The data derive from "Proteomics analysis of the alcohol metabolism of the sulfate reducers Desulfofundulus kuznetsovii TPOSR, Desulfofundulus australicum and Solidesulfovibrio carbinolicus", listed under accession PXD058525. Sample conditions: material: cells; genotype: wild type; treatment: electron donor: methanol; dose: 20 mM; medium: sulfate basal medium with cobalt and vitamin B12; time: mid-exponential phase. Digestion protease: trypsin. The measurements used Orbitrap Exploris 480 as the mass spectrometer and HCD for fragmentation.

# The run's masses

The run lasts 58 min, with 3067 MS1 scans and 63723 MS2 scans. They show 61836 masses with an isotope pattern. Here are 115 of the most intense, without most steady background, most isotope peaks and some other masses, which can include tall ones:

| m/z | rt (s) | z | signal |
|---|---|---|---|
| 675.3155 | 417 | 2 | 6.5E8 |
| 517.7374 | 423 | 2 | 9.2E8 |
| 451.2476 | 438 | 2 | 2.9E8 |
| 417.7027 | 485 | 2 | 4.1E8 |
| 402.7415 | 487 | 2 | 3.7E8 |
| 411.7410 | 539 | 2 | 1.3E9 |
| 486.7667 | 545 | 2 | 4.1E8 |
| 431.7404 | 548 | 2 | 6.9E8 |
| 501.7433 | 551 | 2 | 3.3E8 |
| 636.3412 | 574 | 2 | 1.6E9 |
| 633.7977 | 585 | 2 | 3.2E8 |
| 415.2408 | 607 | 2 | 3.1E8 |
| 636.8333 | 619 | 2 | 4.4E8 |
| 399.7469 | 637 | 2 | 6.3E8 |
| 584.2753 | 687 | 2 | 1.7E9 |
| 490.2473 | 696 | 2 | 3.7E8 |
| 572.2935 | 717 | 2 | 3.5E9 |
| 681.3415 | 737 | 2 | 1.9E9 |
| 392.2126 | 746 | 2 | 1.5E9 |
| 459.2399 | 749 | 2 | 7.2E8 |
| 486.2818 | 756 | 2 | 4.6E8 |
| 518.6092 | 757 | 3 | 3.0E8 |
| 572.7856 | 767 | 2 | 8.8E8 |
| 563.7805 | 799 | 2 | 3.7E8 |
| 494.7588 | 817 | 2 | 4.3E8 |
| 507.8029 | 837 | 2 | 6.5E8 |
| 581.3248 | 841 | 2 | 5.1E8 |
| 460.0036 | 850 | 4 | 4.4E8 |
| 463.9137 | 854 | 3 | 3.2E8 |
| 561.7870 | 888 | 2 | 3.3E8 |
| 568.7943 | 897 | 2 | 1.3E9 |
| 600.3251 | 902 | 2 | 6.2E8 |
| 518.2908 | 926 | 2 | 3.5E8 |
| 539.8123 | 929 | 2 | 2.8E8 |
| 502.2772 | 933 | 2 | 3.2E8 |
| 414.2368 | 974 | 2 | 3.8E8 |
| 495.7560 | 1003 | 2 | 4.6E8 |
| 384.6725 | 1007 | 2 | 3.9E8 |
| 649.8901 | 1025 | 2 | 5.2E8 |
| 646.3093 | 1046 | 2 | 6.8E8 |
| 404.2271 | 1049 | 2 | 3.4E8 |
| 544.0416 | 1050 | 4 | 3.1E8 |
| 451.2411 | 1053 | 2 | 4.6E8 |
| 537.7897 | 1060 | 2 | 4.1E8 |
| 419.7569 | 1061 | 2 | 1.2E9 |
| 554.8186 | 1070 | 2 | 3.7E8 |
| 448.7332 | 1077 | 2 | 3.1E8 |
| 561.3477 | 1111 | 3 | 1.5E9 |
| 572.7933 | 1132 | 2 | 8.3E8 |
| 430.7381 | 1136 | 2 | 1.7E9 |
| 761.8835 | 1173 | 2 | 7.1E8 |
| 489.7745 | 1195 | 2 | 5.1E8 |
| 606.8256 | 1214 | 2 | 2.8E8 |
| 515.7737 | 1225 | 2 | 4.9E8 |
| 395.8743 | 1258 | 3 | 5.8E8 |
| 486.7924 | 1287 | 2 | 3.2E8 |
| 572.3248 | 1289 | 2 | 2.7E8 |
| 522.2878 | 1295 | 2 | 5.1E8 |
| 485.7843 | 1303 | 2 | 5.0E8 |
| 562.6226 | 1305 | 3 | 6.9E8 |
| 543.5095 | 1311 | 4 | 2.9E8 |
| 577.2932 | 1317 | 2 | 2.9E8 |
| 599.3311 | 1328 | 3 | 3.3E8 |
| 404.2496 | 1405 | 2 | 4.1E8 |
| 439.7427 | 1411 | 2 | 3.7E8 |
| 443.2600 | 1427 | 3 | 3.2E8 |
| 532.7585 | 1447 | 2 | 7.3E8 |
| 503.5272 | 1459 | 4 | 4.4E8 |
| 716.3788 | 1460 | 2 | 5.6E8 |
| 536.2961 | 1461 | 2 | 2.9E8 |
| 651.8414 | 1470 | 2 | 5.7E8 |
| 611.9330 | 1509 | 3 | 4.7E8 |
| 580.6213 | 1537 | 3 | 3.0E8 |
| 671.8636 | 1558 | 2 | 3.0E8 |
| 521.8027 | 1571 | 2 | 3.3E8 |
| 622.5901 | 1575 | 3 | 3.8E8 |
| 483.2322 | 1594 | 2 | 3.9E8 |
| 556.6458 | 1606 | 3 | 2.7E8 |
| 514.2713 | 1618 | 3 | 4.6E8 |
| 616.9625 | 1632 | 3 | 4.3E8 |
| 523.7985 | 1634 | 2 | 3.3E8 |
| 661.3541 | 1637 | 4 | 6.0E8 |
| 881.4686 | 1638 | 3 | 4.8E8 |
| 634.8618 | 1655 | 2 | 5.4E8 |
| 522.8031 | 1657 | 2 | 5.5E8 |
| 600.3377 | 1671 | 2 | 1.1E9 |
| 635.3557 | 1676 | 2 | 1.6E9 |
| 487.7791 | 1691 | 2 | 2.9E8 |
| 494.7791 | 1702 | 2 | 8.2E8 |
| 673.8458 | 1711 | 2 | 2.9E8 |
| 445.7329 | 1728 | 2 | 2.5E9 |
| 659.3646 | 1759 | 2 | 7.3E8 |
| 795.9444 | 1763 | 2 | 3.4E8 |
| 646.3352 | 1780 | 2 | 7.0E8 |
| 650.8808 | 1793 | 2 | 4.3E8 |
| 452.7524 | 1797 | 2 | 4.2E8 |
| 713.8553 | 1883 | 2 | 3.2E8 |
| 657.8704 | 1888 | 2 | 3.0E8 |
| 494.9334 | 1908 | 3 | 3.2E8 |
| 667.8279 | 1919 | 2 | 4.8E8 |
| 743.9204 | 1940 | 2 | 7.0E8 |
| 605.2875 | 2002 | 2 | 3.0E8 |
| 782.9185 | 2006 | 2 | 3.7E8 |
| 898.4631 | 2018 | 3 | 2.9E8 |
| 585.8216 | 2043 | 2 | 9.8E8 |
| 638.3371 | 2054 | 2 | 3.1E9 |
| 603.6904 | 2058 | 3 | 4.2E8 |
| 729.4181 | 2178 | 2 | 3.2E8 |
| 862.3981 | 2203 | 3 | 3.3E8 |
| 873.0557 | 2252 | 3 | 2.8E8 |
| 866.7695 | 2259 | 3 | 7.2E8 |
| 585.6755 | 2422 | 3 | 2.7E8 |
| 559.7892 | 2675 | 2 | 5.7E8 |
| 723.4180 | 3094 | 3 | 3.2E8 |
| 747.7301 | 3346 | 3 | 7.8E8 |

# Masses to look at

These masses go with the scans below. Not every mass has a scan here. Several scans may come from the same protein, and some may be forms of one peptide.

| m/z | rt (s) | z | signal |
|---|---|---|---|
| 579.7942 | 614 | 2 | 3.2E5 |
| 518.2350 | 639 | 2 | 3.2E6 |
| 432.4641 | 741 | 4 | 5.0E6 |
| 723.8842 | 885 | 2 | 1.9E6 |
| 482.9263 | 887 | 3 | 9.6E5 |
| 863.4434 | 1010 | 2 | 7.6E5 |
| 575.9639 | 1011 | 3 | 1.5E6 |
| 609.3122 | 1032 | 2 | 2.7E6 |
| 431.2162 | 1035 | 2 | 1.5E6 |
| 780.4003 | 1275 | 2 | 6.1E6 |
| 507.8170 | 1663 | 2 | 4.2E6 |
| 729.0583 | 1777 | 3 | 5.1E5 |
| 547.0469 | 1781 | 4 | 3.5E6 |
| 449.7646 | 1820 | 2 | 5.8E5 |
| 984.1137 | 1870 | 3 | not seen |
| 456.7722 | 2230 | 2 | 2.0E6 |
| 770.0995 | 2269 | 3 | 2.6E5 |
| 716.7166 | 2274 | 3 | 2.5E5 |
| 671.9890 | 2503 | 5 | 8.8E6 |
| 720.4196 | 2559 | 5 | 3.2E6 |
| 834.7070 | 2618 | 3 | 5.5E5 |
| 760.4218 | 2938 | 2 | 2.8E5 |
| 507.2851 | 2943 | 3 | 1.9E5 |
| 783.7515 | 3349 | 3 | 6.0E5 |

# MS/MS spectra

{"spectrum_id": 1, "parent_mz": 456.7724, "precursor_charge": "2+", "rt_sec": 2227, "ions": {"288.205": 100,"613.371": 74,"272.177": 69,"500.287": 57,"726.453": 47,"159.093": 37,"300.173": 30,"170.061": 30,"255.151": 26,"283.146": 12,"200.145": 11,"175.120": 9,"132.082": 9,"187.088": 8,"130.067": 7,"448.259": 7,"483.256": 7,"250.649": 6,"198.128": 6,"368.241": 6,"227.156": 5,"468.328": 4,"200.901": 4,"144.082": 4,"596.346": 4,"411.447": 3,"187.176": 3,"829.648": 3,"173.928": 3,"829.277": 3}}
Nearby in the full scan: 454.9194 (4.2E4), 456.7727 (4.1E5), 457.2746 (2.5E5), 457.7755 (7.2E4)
What it could be: {"WLLPDIR": "90%"}
Peak assignments:
288.205 y2
613.371 y5
272.177 a2
500.287 y4
726.453 y6
159.093 immonium W
300.173 b2
175.120 y1
448.259 p-17^2
483.256 y4-17
250.649 y4^2
596.346 y5-17

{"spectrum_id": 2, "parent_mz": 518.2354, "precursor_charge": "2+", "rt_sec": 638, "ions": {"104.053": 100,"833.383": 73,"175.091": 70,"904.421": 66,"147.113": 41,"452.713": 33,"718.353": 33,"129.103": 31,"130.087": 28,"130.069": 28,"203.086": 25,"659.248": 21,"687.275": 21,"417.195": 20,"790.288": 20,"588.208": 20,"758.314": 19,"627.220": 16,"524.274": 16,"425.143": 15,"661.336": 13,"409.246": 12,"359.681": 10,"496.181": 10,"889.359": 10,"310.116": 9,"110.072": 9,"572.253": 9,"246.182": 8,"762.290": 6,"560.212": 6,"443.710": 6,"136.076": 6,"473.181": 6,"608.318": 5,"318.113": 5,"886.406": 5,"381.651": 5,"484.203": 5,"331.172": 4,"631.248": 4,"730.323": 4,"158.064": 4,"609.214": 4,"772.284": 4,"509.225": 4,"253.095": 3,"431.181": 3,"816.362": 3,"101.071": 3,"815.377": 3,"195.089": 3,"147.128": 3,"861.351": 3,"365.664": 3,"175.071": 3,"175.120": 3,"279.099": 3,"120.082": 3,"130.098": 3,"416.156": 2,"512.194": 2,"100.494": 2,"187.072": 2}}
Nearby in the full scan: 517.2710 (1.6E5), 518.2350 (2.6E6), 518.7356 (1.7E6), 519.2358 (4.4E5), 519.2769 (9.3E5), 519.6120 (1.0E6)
What it could be: {"MADGHDYVK": "99%"}
Peak assignments:
104.053 immonium M
833.383 y7
175.091 a2
904.421 y8
147.113 y1
452.713 y8^2
718.353 y6
129.103 y1-18
130.087 y1-17
203.086 b2
417.195 y7^2
790.288 b7
627.220 b6
524.274 y4
425.143 internal-DGHD
661.336 y5
409.246 y3
359.681 y6^2
889.359 b8
310.116 internal-DGH
110.072 immonium H
246.182 y2
762.290 a7
443.710 y8-18^2
136.076 immonium Y
473.181 internal-GHDY
318.113 b3
886.406 y8-18
484.203 a5
331.172 y5^2
609.214 b6-18
509.225 p-18^2
253.095 internal-HD
816.362 y7-17
815.377 y7-18
195.089 internal-GH
279.099 internal-DY
416.156 internal-HDY
512.194 b5
187.072 internal-AD

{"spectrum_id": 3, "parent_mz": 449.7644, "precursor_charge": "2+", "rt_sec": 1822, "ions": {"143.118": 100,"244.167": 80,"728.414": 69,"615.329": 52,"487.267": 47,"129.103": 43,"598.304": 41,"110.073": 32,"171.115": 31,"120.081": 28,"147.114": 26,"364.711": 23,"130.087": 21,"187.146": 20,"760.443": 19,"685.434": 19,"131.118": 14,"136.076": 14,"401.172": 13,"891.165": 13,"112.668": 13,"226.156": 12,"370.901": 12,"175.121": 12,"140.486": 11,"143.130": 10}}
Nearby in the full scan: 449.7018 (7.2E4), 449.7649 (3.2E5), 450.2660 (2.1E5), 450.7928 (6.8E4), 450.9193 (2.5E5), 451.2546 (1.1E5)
What it could be: {"GLLQGWPK": "95%"}
Peak assignments:
143.118 a2
244.167 y2
728.414 y6
615.329 y5
487.267 y4
129.103 y1-18
598.304 y5-17
171.115 b2
147.114 y1
364.711 y6^2
130.087 y1-17
226.156 y2-18

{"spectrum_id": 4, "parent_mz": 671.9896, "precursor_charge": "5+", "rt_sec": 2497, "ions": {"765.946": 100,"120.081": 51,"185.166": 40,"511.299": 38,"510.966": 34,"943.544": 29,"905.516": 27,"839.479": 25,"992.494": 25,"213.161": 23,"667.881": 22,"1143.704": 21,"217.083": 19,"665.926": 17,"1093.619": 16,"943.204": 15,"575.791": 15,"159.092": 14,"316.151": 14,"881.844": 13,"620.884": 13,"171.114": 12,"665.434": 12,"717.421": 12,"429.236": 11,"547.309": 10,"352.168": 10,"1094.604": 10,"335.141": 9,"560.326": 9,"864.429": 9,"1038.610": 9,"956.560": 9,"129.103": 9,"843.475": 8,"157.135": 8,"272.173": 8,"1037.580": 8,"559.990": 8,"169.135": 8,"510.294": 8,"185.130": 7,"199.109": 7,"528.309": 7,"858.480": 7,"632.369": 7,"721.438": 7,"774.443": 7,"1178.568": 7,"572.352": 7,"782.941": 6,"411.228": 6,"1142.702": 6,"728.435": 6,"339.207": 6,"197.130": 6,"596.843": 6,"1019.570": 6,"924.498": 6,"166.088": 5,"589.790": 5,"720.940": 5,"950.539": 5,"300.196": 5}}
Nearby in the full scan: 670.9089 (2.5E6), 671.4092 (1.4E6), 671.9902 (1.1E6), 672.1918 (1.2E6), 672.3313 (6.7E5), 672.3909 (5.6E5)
What it could be: {"VLSEVLAAVRPVDQSLFPVAAVHLDNLTKPR as its M+1 isotope": "99%"}
Peak assignments:
765.946 y14^2
120.081 immonium F
185.166 a2
511.299 b10-17^2
510.966 y14^3
943.544 y26^3 13C
905.516 y25^3
839.479 b16^2
213.161 b2
667.881 y12^2
217.083 internal-SE
1093.619 y9
943.204 y26^3
316.151 internal-SEV
881.844 y24^3
171.114 internal-AV
717.421 y13^2
429.236 b4
547.309 y9^2
560.326 y15^3 13C
956.560 y8
843.475 y7
157.135 internal-LA-28
272.173 y2
1037.580 b20-18^2
559.990 y15^3
169.135 internal-PV-28
510.294 b5-18
185.130 internal-LA
528.309 b5
632.369 y11^2
774.443 b15-17^2
782.941 b15^2
411.228 b4-18
728.435 y6
339.207 internal-PVAA
197.130 internal-PV
596.843 y10^2
300.196 b3

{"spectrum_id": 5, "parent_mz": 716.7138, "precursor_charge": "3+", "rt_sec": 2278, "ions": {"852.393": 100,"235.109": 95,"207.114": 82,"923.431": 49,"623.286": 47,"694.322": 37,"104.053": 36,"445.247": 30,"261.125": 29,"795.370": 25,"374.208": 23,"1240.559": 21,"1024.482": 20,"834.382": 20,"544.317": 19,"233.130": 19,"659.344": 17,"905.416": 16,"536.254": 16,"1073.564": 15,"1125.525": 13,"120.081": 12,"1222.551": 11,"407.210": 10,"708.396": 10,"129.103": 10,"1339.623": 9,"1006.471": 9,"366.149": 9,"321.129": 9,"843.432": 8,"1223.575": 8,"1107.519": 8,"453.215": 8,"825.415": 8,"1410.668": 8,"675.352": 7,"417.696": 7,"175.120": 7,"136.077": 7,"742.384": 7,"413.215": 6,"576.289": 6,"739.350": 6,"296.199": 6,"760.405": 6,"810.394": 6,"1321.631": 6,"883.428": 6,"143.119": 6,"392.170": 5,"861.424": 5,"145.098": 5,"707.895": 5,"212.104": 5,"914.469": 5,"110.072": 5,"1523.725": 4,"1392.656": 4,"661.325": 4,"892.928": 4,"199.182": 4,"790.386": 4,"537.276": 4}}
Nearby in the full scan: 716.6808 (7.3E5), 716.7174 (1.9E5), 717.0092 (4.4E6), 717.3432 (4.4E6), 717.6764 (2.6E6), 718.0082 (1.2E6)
What it could be: {"VTLLFDLDASPSLTDADKAR": "55%"}
Peak assignments:
445.247 y8^2
1073.564 y10
120.081 immonium F
675.352 y6
175.120 y1
296.199 b3-18
861.424 y16^2
537.276 y10^2
Probably co-isolated: SFMPYLAVNTTAGTASEMTR, 3+, precursor 716.68. Ions: b2 235.109, b3 366.149, y3 407.210, y4 536.254, y5 623.286, y6 694.322, b6 739.350, y7 795.370, b7 810.394, y8 852.393, y9 923.431, y10 1024.482, y11 1125.525

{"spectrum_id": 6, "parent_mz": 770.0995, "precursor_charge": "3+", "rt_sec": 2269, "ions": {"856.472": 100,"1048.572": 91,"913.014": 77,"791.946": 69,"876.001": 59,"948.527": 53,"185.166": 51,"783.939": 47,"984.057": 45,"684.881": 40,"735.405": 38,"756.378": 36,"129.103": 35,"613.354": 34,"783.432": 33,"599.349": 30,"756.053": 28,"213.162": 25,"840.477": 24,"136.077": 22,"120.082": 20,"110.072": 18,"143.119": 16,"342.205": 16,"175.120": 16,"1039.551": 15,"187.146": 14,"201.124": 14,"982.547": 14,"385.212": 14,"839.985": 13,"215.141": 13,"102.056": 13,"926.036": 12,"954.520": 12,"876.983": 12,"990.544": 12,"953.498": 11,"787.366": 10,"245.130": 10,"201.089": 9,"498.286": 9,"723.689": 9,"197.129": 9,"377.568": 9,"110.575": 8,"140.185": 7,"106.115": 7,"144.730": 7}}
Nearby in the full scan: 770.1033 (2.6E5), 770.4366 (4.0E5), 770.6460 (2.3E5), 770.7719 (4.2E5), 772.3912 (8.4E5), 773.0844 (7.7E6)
What it could be: {"LVEAALELTGNPGRPLGFLANR": "90%"}
Peak assignments:
856.472 y16^2
1048.572 y20^2
913.014 y17^2
791.946 y15^2
948.527 y18^2
185.166 a2
783.939 y15-17^2 13C
984.057 y19^2
684.881 y13^2
735.405 y14^2
783.432 y15-17^2
599.349 y11^2
213.162 b2
120.082 immonium F
342.205 b3
175.120 y1
187.146 internal-LT-28
385.212 internal-EAAL
215.141 internal-LT
102.056 immonium E
201.089 internal-EA
197.129 internal-LT-18

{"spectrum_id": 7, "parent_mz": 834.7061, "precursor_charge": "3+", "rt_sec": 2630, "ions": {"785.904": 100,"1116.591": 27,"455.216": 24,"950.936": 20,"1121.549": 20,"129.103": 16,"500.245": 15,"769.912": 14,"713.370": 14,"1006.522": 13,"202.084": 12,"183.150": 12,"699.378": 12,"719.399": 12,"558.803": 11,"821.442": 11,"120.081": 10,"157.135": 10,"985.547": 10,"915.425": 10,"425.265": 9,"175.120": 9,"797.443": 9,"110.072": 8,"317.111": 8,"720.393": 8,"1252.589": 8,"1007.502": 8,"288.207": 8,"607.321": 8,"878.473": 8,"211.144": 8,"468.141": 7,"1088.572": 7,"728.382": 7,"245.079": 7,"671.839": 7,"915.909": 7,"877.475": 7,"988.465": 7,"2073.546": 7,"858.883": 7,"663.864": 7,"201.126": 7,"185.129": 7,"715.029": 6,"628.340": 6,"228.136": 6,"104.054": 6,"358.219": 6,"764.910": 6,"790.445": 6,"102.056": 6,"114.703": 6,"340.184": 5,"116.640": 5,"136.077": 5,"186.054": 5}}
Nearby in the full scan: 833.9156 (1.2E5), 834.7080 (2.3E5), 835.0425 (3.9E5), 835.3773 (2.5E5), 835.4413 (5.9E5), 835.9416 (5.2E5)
What it could be: {"SNDEGVAIDFDSMDESAFFHLR": "99%"}
Peak assignments:
950.936 y16^2
1121.549 y9
1006.522 y8
202.084 b2
719.399 y5
120.081 immonium F
915.425 y15^2
425.265 y3
175.120 y1
110.072 immonium H
317.111 b3
1252.589 y10
288.207 y2
878.473 y7 13C
877.475 y7
858.883 y14^2
228.136 internal-GVA
104.054 immonium M
790.445 y6
102.056 immonium E

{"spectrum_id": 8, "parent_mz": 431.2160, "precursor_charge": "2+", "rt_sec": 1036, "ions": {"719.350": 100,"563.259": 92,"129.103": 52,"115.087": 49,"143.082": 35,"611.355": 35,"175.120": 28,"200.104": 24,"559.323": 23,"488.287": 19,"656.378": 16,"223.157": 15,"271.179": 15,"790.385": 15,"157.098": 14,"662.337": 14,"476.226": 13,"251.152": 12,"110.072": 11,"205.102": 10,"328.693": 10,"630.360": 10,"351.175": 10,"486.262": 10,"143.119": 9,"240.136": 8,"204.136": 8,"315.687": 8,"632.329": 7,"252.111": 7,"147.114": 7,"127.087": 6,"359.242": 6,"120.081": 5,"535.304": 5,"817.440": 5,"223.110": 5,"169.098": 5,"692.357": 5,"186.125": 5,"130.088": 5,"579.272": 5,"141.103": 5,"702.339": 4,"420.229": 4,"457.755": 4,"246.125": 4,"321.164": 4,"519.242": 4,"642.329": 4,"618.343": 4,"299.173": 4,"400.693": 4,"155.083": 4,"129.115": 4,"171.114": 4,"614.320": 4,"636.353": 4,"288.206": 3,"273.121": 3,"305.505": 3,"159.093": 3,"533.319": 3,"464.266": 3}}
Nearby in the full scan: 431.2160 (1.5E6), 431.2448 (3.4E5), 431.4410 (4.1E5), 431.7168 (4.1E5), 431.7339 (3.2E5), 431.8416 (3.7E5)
What it could be: {"AAGVSWDR": "99%"}
Peak assignments:
719.350 y6
563.259 y4
129.103 internal-GV-28
115.087 a2
143.082 b2
175.120 y1
200.104 b3
271.179 a4
790.385 y7
157.098 internal-GV
662.337 y5
476.226 y3
351.175 y6-18^2
299.173 b4
129.115 immonium R
273.121 y2-17
159.093 immonium W
Probably co-isolated: GGHVLATPAEAIR, 3+, precursor 431.24. Ions: b3 252.111, y2 288.206, y3 359.242, b5 464.266, y4 488.287, b6 535.304, y5 559.323, b7 636.353, y6 656.378

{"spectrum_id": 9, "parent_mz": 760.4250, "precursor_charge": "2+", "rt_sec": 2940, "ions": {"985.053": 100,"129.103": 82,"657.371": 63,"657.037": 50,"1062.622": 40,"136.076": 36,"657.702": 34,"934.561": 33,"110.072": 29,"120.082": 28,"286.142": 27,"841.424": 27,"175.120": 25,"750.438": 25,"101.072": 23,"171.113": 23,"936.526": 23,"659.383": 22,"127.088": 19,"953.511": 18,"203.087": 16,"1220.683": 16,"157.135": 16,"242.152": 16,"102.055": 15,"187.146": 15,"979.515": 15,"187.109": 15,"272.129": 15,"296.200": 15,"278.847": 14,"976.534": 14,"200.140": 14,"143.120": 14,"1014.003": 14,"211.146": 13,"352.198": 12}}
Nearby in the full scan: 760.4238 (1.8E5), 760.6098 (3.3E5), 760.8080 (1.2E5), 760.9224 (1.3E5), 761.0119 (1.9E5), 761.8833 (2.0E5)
What it could be: {"LGEGTGAALALFLMR": "90%"}
Peak assignments:
1062.622 y10
934.561 y8
120.082 immonium F
175.120 y1
750.438 y6
171.113 b2
936.526 b11-18
1220.683 y12
102.055 immonium E
143.120 a2

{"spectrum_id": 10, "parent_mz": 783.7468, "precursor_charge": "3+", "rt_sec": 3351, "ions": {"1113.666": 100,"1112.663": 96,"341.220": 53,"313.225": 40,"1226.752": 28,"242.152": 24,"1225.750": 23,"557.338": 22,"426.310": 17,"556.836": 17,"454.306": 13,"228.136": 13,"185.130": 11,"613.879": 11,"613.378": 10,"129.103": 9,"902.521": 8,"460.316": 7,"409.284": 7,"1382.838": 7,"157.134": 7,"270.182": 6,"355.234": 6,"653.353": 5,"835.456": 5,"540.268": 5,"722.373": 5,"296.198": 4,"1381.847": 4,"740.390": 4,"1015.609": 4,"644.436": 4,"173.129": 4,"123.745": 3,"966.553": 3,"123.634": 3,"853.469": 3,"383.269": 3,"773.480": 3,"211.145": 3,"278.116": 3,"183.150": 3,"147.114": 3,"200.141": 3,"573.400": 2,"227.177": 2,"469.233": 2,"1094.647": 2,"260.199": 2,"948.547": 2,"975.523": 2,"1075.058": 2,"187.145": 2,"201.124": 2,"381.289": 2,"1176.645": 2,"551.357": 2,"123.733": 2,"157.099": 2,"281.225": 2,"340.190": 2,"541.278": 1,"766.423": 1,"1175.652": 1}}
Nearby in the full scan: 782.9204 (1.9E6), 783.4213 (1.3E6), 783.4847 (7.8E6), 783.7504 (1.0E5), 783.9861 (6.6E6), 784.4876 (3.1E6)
What it could be: unassigned
Seems to contain ions of: LAGVLPIEEAISLLK, 2+, precursor 783.48. Ions: y1 147.114, b2 185.130, b3 242.152, y2 260.199, b4 341.220, b5 454.306, y4 460.316, b6 551.357, y5 573.400, y6 644.436, y7 773.480, y8 902.521, y9 1015.609, y10 1112.663

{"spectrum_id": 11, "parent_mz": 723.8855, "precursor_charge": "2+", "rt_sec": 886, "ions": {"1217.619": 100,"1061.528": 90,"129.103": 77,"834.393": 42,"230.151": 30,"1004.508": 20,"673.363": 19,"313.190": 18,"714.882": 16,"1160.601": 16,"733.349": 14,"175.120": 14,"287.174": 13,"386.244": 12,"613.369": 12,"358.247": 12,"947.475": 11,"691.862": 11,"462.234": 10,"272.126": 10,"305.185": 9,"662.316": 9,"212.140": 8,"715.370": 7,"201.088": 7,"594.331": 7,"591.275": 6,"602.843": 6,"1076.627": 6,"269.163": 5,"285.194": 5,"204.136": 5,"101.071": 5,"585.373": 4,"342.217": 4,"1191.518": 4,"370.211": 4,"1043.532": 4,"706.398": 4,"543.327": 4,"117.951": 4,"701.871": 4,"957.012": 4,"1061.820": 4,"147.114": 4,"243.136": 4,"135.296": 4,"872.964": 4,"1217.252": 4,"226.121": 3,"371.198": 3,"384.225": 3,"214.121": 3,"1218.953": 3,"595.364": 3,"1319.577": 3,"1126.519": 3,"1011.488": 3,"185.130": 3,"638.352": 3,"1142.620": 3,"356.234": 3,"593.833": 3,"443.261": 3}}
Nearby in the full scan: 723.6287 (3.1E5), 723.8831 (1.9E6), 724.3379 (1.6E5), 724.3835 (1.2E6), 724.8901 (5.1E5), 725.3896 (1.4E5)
What it could be: {"TKGVGGITAAEATDR": "99%"}
Peak assignments:
1217.619 y13
1061.528 y11
834.393 y8
230.151 b2
1004.508 y10
673.363 y14^2
714.882 p-18^2
1160.601 y12
733.349 y7
175.120 y1
287.174 b3
386.244 b4
613.369 b7
358.247 a4
947.475 y9
462.234 y4
272.126 internal-AAE
662.316 y6
212.140 b2-18
715.370 p-17^2
201.088 internal-AE
591.275 y5
269.163 b3-18
285.194 internal-KGV
585.373 a7
342.217 internal-KGVG
1043.532 y11-18
384.225 b9-18^2
214.121 internal-GVG
595.364 b7-18
443.261 b5

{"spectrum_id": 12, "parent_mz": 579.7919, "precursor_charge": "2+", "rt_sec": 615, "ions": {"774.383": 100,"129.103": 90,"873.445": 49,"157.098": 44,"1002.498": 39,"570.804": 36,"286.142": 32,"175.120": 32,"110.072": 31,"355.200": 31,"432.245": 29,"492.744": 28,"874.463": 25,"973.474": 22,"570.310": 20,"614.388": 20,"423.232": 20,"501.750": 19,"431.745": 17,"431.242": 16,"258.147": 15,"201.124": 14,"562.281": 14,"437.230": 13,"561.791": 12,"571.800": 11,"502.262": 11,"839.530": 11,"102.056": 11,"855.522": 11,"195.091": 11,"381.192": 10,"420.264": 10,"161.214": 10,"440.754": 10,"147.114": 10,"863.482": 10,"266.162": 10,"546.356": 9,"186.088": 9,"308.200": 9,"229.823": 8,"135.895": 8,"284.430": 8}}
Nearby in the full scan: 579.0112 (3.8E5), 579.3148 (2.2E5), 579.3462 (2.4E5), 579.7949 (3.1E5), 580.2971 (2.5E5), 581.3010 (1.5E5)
What it could be: unidentified

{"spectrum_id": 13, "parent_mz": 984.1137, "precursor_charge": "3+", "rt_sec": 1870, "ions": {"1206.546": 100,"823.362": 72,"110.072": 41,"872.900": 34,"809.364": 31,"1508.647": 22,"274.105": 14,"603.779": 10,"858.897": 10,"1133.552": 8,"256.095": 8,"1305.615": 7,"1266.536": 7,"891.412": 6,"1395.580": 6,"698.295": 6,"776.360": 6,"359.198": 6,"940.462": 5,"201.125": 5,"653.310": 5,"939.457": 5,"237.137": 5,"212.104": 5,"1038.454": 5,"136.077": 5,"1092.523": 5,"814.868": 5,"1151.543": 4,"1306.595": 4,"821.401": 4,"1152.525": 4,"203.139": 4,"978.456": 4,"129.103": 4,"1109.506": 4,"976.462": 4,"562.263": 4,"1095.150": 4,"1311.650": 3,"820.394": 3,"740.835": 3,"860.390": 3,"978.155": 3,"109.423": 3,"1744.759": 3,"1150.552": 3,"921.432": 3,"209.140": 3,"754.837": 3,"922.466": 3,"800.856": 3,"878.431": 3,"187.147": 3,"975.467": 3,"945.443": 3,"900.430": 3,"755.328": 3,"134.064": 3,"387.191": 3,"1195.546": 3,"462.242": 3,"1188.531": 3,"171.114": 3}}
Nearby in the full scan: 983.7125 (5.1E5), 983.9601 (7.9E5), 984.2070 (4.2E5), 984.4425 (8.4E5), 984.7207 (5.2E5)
What it could be: {"YSSQDADRIDDELHVPAFDVDREGGGS": "90%"}
Peak assignments:
1206.546 y12
823.362 b14^2
110.072 immonium H
872.900 b15^2
1508.647 b13
603.779 y12^2
1305.615 y13
1266.536 b11
891.412 y17-18^2
1395.580 b12
698.295 b12^2
776.360 y8
653.310 y13^2
237.137 internal-HV
1038.454 y10
136.077 immonium Y
1092.523 y20^2
978.456 p-17^3
1109.506 y11
562.263 y6
921.432 b16^2
209.140 internal-HV-28
754.837 b13^2
900.430 y17^2
1188.531 y12-18

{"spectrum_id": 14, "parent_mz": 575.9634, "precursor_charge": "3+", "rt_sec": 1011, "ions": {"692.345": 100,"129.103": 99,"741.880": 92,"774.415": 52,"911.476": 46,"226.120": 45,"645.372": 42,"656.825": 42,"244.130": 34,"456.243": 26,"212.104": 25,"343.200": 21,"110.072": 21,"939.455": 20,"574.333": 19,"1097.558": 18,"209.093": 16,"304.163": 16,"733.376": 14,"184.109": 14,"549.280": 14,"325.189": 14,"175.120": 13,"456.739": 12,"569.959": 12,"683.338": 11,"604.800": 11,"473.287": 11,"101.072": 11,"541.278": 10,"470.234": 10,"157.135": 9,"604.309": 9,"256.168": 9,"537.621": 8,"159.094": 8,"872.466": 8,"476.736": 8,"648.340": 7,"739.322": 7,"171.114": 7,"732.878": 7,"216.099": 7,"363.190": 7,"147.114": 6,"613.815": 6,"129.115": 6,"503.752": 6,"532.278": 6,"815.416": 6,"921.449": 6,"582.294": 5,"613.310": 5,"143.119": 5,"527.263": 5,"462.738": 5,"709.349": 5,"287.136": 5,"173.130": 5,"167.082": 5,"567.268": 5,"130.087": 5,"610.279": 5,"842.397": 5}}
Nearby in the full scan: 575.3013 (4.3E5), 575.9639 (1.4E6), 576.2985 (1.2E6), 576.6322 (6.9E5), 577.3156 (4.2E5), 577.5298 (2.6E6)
What it could be: {"DKVASQWHEATAQVR": "99%"}
Peak assignments:
692.345 y12^2
741.880 y13^2
774.415 y7
911.476 y8
226.120 b2-18
645.372 y6
656.825 y11^2
244.130 b2
456.243 y8^2
343.200 b3
110.072 immonium H
574.333 y5
1097.558 y9
549.280 y9^2
325.189 b3-18
175.120 y1
569.959 p-18^3
683.338 y12-18^2
604.800 y10-17^2
473.287 y4
101.072 immonium Q
604.309 y10-18^2
537.621 y14^3
159.094 immonium W
476.736 b8^2
171.114 internal-VA
732.878 y13-18^2
216.099 internal-SQ
613.815 y10^2 13C
129.115 immonium R
815.416 b7
613.310 y10^2
143.119 internal-VA-28
287.136 internal-ASQ

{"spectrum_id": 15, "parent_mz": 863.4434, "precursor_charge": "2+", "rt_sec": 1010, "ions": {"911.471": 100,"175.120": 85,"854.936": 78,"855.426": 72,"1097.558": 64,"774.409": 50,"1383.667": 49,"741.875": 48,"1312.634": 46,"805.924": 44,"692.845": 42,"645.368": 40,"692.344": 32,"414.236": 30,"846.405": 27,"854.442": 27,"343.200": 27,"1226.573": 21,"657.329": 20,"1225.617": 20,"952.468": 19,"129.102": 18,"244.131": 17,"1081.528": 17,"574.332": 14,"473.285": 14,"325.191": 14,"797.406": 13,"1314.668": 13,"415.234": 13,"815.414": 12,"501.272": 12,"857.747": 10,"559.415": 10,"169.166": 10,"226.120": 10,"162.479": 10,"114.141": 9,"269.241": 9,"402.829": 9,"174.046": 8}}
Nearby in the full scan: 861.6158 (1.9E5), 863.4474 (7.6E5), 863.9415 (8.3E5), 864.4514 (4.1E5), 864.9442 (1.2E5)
Same neutral mass as scan 14, at another charge and at about the same time. The peaks in common include that scan's y4, y5, y6, y7, y8, y9, y12^2 and y13^2.
What it could be: {"DKVASQWHEATAQVR": "99%"}
Peak assignments:
911.471 y8
175.120 y1
854.936 p-17^2
1097.558 y9
774.409 y7
1383.667 y12
741.875 y13^2
1312.634 y11
805.924 y14^2
692.845 y12^2 13C
645.368 y6
692.344 y12^2
414.236 b4
854.442 p-18^2
343.200 b3
1225.617 y10
952.468 b8
244.131 b2
574.332 y5
473.285 y4
325.191 b3-18
797.406 b7-18
815.414 b7
501.272 b5
226.120 b2-18

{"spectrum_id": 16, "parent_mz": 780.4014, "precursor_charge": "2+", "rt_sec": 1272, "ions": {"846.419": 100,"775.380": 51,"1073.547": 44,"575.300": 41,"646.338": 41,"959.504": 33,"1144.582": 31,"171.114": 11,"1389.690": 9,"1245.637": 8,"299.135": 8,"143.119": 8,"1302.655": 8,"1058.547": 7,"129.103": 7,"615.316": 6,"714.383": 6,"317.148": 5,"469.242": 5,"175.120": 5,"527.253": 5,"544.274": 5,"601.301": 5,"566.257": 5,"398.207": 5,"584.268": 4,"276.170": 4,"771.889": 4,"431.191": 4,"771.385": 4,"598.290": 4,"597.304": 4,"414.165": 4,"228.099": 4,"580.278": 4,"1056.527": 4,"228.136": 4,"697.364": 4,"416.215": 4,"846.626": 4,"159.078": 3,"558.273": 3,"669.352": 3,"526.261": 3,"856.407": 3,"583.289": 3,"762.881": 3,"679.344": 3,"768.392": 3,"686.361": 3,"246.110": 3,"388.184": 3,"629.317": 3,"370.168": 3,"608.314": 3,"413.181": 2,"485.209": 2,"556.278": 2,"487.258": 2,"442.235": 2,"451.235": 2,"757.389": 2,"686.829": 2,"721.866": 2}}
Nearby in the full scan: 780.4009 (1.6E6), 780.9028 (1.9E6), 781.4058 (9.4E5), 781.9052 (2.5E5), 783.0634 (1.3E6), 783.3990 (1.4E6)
What it could be: {"VASGTANLAEAPAMTR": "99%"}
Peak assignments:
846.419 y8
775.380 y7
1073.547 y10
575.300 y5
646.338 y6
959.504 y9
1144.582 y11
171.114 b2
1389.690 y14
1245.637 y12
143.119 a2
1302.655 y13
714.383 b8
317.148 internal-ASGT
469.242 b6-18
175.120 y1
601.301 b7
398.207 b5-18
584.268 b7-17
276.170 y2
771.889 p-17^2
228.099 internal-SGT-18
1056.527 y10-17
228.136 internal-NL
697.364 b8-17
416.215 b5
159.078 internal-AS
558.273 y5-17
583.289 b7-18
768.392 b9-17
246.110 internal-SGT
629.317 y6-17
487.258 b6
686.829 y14-17^2
721.866 y15-18^2

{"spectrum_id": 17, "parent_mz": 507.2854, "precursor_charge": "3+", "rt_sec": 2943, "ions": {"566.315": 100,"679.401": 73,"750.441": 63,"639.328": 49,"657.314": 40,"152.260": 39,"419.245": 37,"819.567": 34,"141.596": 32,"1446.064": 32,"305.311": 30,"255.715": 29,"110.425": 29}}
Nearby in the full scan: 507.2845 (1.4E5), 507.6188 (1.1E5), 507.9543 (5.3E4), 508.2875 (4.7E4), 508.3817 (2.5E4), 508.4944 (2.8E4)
What it could be: {"LGEGTGAALALFLMR": "90%"}
Peak assignments:
566.315 y4
679.401 y5
750.441 y6
419.245 y3

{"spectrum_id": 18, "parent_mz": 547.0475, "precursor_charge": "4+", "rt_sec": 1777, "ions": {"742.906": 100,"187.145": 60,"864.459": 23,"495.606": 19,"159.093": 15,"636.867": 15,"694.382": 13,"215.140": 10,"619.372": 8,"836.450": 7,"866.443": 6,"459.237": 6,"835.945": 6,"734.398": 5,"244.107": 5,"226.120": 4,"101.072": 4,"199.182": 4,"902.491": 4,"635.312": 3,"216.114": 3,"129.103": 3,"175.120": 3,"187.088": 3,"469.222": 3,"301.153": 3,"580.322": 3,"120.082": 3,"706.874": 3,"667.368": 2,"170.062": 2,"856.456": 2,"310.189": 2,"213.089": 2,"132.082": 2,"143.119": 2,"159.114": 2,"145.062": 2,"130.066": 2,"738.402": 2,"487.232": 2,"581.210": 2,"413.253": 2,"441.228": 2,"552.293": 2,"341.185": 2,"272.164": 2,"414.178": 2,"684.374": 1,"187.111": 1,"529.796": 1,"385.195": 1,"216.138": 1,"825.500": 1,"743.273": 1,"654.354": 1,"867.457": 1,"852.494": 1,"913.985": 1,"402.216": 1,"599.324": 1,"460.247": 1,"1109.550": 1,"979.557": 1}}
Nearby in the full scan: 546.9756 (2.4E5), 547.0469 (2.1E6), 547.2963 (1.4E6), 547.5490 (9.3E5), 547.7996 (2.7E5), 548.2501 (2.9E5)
What it could be: {"TIGSVGWPDLTRPGEPPHLR": "99%"}
Peak assignments:
742.906 y13^2
187.145 a2
864.459 y15^2
495.606 y13^3
159.093 immonium W
636.867 y11^2
694.382 y12^2
215.140 b2
619.372 y5
836.450 y14^2 13C
835.945 y14^2
734.398 y13-17^2
244.107 internal-GW
902.491 y8
216.114 internal-GW-28
175.120 y1
301.153 internal-GSVG
580.322 y10^2
310.189 y5^2
213.089 internal-PD
145.062 internal-GS
341.185 b4-18
272.164 b3
529.796 y9^2
913.985 y16^2

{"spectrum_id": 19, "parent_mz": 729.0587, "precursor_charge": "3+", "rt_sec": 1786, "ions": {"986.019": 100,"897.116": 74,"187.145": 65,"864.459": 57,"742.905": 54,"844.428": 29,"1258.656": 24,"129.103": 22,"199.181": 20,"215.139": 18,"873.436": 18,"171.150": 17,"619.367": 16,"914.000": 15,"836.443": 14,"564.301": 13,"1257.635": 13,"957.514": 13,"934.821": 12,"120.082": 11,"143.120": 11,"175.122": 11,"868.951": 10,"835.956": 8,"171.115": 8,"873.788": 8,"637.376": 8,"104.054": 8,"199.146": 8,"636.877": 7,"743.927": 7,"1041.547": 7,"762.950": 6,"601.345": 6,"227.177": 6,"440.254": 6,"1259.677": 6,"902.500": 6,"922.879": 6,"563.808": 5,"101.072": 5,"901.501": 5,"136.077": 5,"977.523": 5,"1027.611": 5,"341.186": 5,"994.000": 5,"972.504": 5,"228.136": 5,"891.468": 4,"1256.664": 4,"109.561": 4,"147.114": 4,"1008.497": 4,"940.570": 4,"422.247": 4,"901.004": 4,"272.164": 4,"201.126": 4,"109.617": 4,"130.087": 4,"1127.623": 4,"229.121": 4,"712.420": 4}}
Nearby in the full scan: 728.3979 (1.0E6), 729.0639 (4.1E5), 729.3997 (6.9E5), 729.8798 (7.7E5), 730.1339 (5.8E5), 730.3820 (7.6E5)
The same neutral mass as scan 18, at another charge and at about the same time. The peaks in common include scan 18's y1, y5, y8, y11^2, y13^2, y14^2, y15^2 and y16^2.
What it could be: {"TIGSVGWPDLTRPGEPPHLR": "90%"}
Peak assignments:
986.019 y18^2
187.145 a2
864.459 y15^2
742.905 y13^2
215.139 b2
619.367 y5
914.000 y16^2
957.514 y17^2
143.120 internal-IG-28
175.122 y1
835.956 y14^2
171.115 internal-IG
637.376 y11^2 13C
636.877 y11^2
1041.547 y9-17
440.254 b5-18
902.500 y8
977.523 y18-17^2
341.186 b4-18
1008.497 b10-18
272.164 b3
201.126 internal-DL-28
229.121 internal-DL

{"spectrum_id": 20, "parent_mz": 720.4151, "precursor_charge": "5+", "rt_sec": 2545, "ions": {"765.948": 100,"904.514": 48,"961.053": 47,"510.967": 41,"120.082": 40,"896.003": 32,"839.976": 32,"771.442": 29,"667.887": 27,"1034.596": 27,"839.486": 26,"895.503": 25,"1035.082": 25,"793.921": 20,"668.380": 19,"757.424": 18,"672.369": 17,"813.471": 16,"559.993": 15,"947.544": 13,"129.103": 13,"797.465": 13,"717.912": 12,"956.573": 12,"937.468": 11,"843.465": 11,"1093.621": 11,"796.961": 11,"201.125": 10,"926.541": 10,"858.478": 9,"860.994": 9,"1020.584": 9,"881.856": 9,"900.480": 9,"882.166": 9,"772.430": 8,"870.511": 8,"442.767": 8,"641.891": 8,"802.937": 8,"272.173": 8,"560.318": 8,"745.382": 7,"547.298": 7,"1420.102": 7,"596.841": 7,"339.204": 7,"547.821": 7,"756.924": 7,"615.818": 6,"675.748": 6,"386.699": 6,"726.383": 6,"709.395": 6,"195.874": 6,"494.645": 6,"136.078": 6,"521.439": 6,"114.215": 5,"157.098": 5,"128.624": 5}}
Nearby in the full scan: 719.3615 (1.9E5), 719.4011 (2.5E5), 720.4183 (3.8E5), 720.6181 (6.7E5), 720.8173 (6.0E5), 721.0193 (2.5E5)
What it could be: {"SRVLSEVLAAVRPVDQSLFPVAAVHLDNLTKPR": "90%"}
Peak assignments:
765.948 y14^2
904.514 b17^2
961.053 b18^2
510.967 y14^3
120.082 immonium F
896.003 b17-17^2
771.442 b7
667.887 y12^2
1034.596 b19^2
839.486 y15^2
895.503 b17-18^2
757.424 y14-17^2
672.369 b6
559.993 y15^3
797.465 b15^2 13C
956.573 y8
843.465 y7
1093.621 y9
796.961 b15^2
201.125 internal-LS
860.994 b16^2
442.767 b8^2
272.173 y2
596.841 y10^2
339.204 internal-PVAA

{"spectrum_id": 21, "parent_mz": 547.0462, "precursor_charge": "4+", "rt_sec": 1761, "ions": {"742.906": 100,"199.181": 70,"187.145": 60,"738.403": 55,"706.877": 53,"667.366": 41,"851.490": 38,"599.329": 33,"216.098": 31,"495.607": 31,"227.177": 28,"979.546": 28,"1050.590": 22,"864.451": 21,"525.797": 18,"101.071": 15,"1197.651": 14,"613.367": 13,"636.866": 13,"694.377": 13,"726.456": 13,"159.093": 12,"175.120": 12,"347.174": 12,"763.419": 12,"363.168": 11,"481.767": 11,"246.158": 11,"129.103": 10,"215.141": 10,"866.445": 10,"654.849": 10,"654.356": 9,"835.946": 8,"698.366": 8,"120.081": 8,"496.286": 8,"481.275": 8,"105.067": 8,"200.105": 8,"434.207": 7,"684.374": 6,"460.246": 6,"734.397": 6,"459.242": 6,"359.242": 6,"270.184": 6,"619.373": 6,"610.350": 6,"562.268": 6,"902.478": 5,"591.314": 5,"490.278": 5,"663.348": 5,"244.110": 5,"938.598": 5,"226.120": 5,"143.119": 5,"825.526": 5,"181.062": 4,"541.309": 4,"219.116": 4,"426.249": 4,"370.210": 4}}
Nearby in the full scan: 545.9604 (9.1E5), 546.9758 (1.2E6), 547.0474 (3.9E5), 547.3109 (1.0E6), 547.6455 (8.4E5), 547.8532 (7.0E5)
The same neutral mass as scan 19, in a different charge state and at about the same time. Shared peaks include scan 19's b2, y1, y5, y11^2, y13^2, y14^2 and y15^2.
What it could be: {"TIGSVGWPDLTRPGEPPHLR": "90%"}
Peak assignments:
742.906 y13^2
187.145 a2
495.607 y13^3
864.451 y15^2
636.866 y11^2
694.377 y12^2
159.093 immonium W
175.120 y1
215.141 b2
835.946 y14^2
734.397 y13-17^2
619.373 y5
Probably co-isolated: GVLVIPNAALK, 2+, precursor 547.85. Ions: b3 270.184, y6 613.367, y7 726.456, y8 825.526

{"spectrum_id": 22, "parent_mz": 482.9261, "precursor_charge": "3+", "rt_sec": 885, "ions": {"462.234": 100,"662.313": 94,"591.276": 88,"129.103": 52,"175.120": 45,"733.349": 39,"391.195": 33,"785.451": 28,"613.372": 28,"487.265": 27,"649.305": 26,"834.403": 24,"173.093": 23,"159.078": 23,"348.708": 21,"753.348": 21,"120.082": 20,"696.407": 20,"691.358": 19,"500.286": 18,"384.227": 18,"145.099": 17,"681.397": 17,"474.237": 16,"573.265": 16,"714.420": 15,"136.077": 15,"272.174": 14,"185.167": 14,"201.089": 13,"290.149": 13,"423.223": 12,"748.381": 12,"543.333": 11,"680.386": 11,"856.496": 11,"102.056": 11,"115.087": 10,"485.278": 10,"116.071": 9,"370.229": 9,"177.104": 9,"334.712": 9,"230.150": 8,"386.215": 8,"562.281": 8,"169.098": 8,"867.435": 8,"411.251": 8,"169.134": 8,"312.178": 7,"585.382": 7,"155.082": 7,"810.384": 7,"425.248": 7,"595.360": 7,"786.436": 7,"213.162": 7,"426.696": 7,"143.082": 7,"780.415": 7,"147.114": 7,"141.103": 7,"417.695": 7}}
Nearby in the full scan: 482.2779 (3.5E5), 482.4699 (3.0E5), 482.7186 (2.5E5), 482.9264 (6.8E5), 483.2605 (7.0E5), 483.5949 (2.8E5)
The same neutral mass as scan 11, at another charge and at about the same time. Recurring here: that scan's b2, b7, y1, y4, y5, y6, y7 and y8.
What it could be: {"TKGVGGITAAEATDR": "98%"}
Peak assignments:
462.234 y4
662.313 y6
591.276 y5
175.120 y1
733.349 y7
391.195 y3
785.451 b9
613.372 b7
834.403 y8
173.093 internal-TA
348.708 b8-18^2
696.407 b8-18
500.286 b6
384.227 b9-18^2
145.099 internal-TA-28
474.237 y9^2
573.265 y5-18
714.420 b8
201.089 internal-AE
290.149 y2
856.496 b10
102.056 immonium E
115.087 internal-AA-28
230.150 b2
155.082 internal-TA-18
425.248 b5-18
595.360 b7-18
143.082 internal-AA
417.695 y8^2

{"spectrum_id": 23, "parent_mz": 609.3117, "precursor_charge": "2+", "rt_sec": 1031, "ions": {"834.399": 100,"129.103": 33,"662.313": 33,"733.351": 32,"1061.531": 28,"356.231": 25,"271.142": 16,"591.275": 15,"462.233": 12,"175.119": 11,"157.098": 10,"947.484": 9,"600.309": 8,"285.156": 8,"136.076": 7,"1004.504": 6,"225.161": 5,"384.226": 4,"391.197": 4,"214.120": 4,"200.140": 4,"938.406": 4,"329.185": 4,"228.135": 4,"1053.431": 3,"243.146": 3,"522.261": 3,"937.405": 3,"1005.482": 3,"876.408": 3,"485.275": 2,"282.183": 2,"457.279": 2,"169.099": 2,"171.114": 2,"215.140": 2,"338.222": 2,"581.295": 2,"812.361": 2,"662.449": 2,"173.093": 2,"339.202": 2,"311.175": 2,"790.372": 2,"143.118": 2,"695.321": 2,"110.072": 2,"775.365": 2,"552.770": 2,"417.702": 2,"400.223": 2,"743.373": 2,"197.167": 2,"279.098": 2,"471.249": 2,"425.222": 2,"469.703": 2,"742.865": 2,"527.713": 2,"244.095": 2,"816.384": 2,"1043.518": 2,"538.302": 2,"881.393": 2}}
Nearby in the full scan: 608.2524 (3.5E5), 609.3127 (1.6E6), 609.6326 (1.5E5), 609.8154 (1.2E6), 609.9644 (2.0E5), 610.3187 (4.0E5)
Relative to scan 11, this peptide measures about 229.15 Da lighter. The peaks in common include scan 11's y4, y5, y6, y7, y8, y9, y10 and y11. Moved by the same mass: scan 11's b4 to 157.098 (b2 here), b5 to 214.120 (b3 here), b7 to 384.226 (b5 here).
What it could be: {"GVGGITAAEATDR": "99%"}
Peak assignments:
834.399 y8
129.103 a2
662.313 y6
733.351 y7
1061.531 y11
356.231 a5
271.142 b4
591.275 y5
462.233 y4
175.119 y1
157.098 b2
947.484 y9
600.309 p-18^2
1004.504 y10
384.226 b5
391.197 y3
214.120 b3
329.185 internal-GGIT
228.135 internal-GGI
243.146 a4
522.261 y11-18^2
485.275 b6
457.279 a6
171.114 internal-GI
215.140 internal-IT
173.093 internal-TA
143.118 internal-GI-28
417.702 y8^2
816.384 y8-18
538.302 b7-18

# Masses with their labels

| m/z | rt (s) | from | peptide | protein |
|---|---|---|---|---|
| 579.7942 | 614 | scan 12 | not assigned | - |
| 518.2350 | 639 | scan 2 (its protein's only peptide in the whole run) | MADGHDYVK | Carbon starvation protein A (A0A4V0YQL4) (rests on one peptide) |
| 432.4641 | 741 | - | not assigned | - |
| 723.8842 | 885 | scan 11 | TKGVGGITAAEATDR | nuoD |
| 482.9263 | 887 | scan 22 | TKGVGGITAAEATDR | nuoD |
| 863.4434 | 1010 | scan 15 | DKVASQWHEATAQVR | Acetoacetate decarboxylase (A0A4P6HNS8) |
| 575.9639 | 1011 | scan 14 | DKVASQWHEATAQVR | Acetoacetate decarboxylase (A0A4P6HNS8) |
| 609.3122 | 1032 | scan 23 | GVGGITAAEATDR | nuoD |
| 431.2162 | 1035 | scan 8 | AAGVSWDR | nuoD |
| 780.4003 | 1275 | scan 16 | VASGTANLAEAPAMTR | cobT |
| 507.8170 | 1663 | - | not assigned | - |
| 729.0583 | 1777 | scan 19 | TIGSVGWPDLTRPGEPPHLR | Acetoacetate decarboxylase (A0A4P6HNS8) |
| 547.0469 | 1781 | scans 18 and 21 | TIGSVGWPDLTRPGEPPHLR | Acetoacetate decarboxylase (A0A4P6HNS8) |
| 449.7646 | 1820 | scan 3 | GLLQGWPK | Acetoacetate decarboxylase (A0A4P6HNS8) |
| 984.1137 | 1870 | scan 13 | YSSQDADRIDDELHVPAFDVDREGGGS | PilZ domain-containing protein (A0A4V0YQR6) |
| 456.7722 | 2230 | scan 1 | WLLPDIR | Acetoacetate decarboxylase (A0A4P6HNS8) |
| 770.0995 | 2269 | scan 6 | LVEAALELTGNPGRPLGFLANR | Acetoacetate decarboxylase (A0A4P6HNS8) |
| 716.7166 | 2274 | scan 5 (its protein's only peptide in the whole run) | VTLLFDLDASPSLTDADKAR (uncertain) | Aminoacyl-tRNA hydrolase (A0A4P6HXB4), if the peptide is right (rests on one peptide) |
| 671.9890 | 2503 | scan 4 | VLSEVLAAVRPVDQSLFPVAAVHLDNLTKPR as its M+1 isotope | cobT |
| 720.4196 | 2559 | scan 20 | SRVLSEVLAAVRPVDQSLFPVAAVHLDNLTKPR | cobT |
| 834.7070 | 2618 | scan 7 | SNDEGVAIDFDSMDESAFFHLR | PilZ domain-containing protein (A0A4V0YQR6) |
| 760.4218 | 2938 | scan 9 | LGEGTGAALALFLMR | cobT |
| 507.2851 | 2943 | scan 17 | LGEGTGAALALFLMR | cobT |
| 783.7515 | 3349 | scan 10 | not assigned | - |

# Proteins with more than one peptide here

- Scans 1, 3, 6, 14, 15, 18, 19 and 21: 5 peptides of Acetoacetate decarboxylase (C3Y92_16395, A0A4P6HNS8, Solidesulfovibrio carbinolicus). These scans cover residues 117-124 and 162-225 of its 262 residues.
- Scans 4, 9, 16, 17 and 20: 4 peptides of Nicotinate-nucleotide--dimethylbenzimidazole phosphoribosyltransferase (cobT, A0A4V0YQI1, Solidesulfovibrio carbinolicus). These scans cover residues 2-34, 133-148 and 320-334 of its 354 residues.
- Scans 7 and 13: 2 peptides of PilZ domain-containing protein (C3Y92_08300, A0A4V0YQR6, Solidesulfovibrio carbinolicus). These scans cover residues 73-94 and 99-125 of its 125 residues.
- Scans 8, 11, 22 and 23: 3 peptides of Multifunctional fusion protein (nuoD, A0A4P6I389, Solidesulfovibrio carbinolicus). These scans cover residues 602-616 and 625-632 of its 793 residues.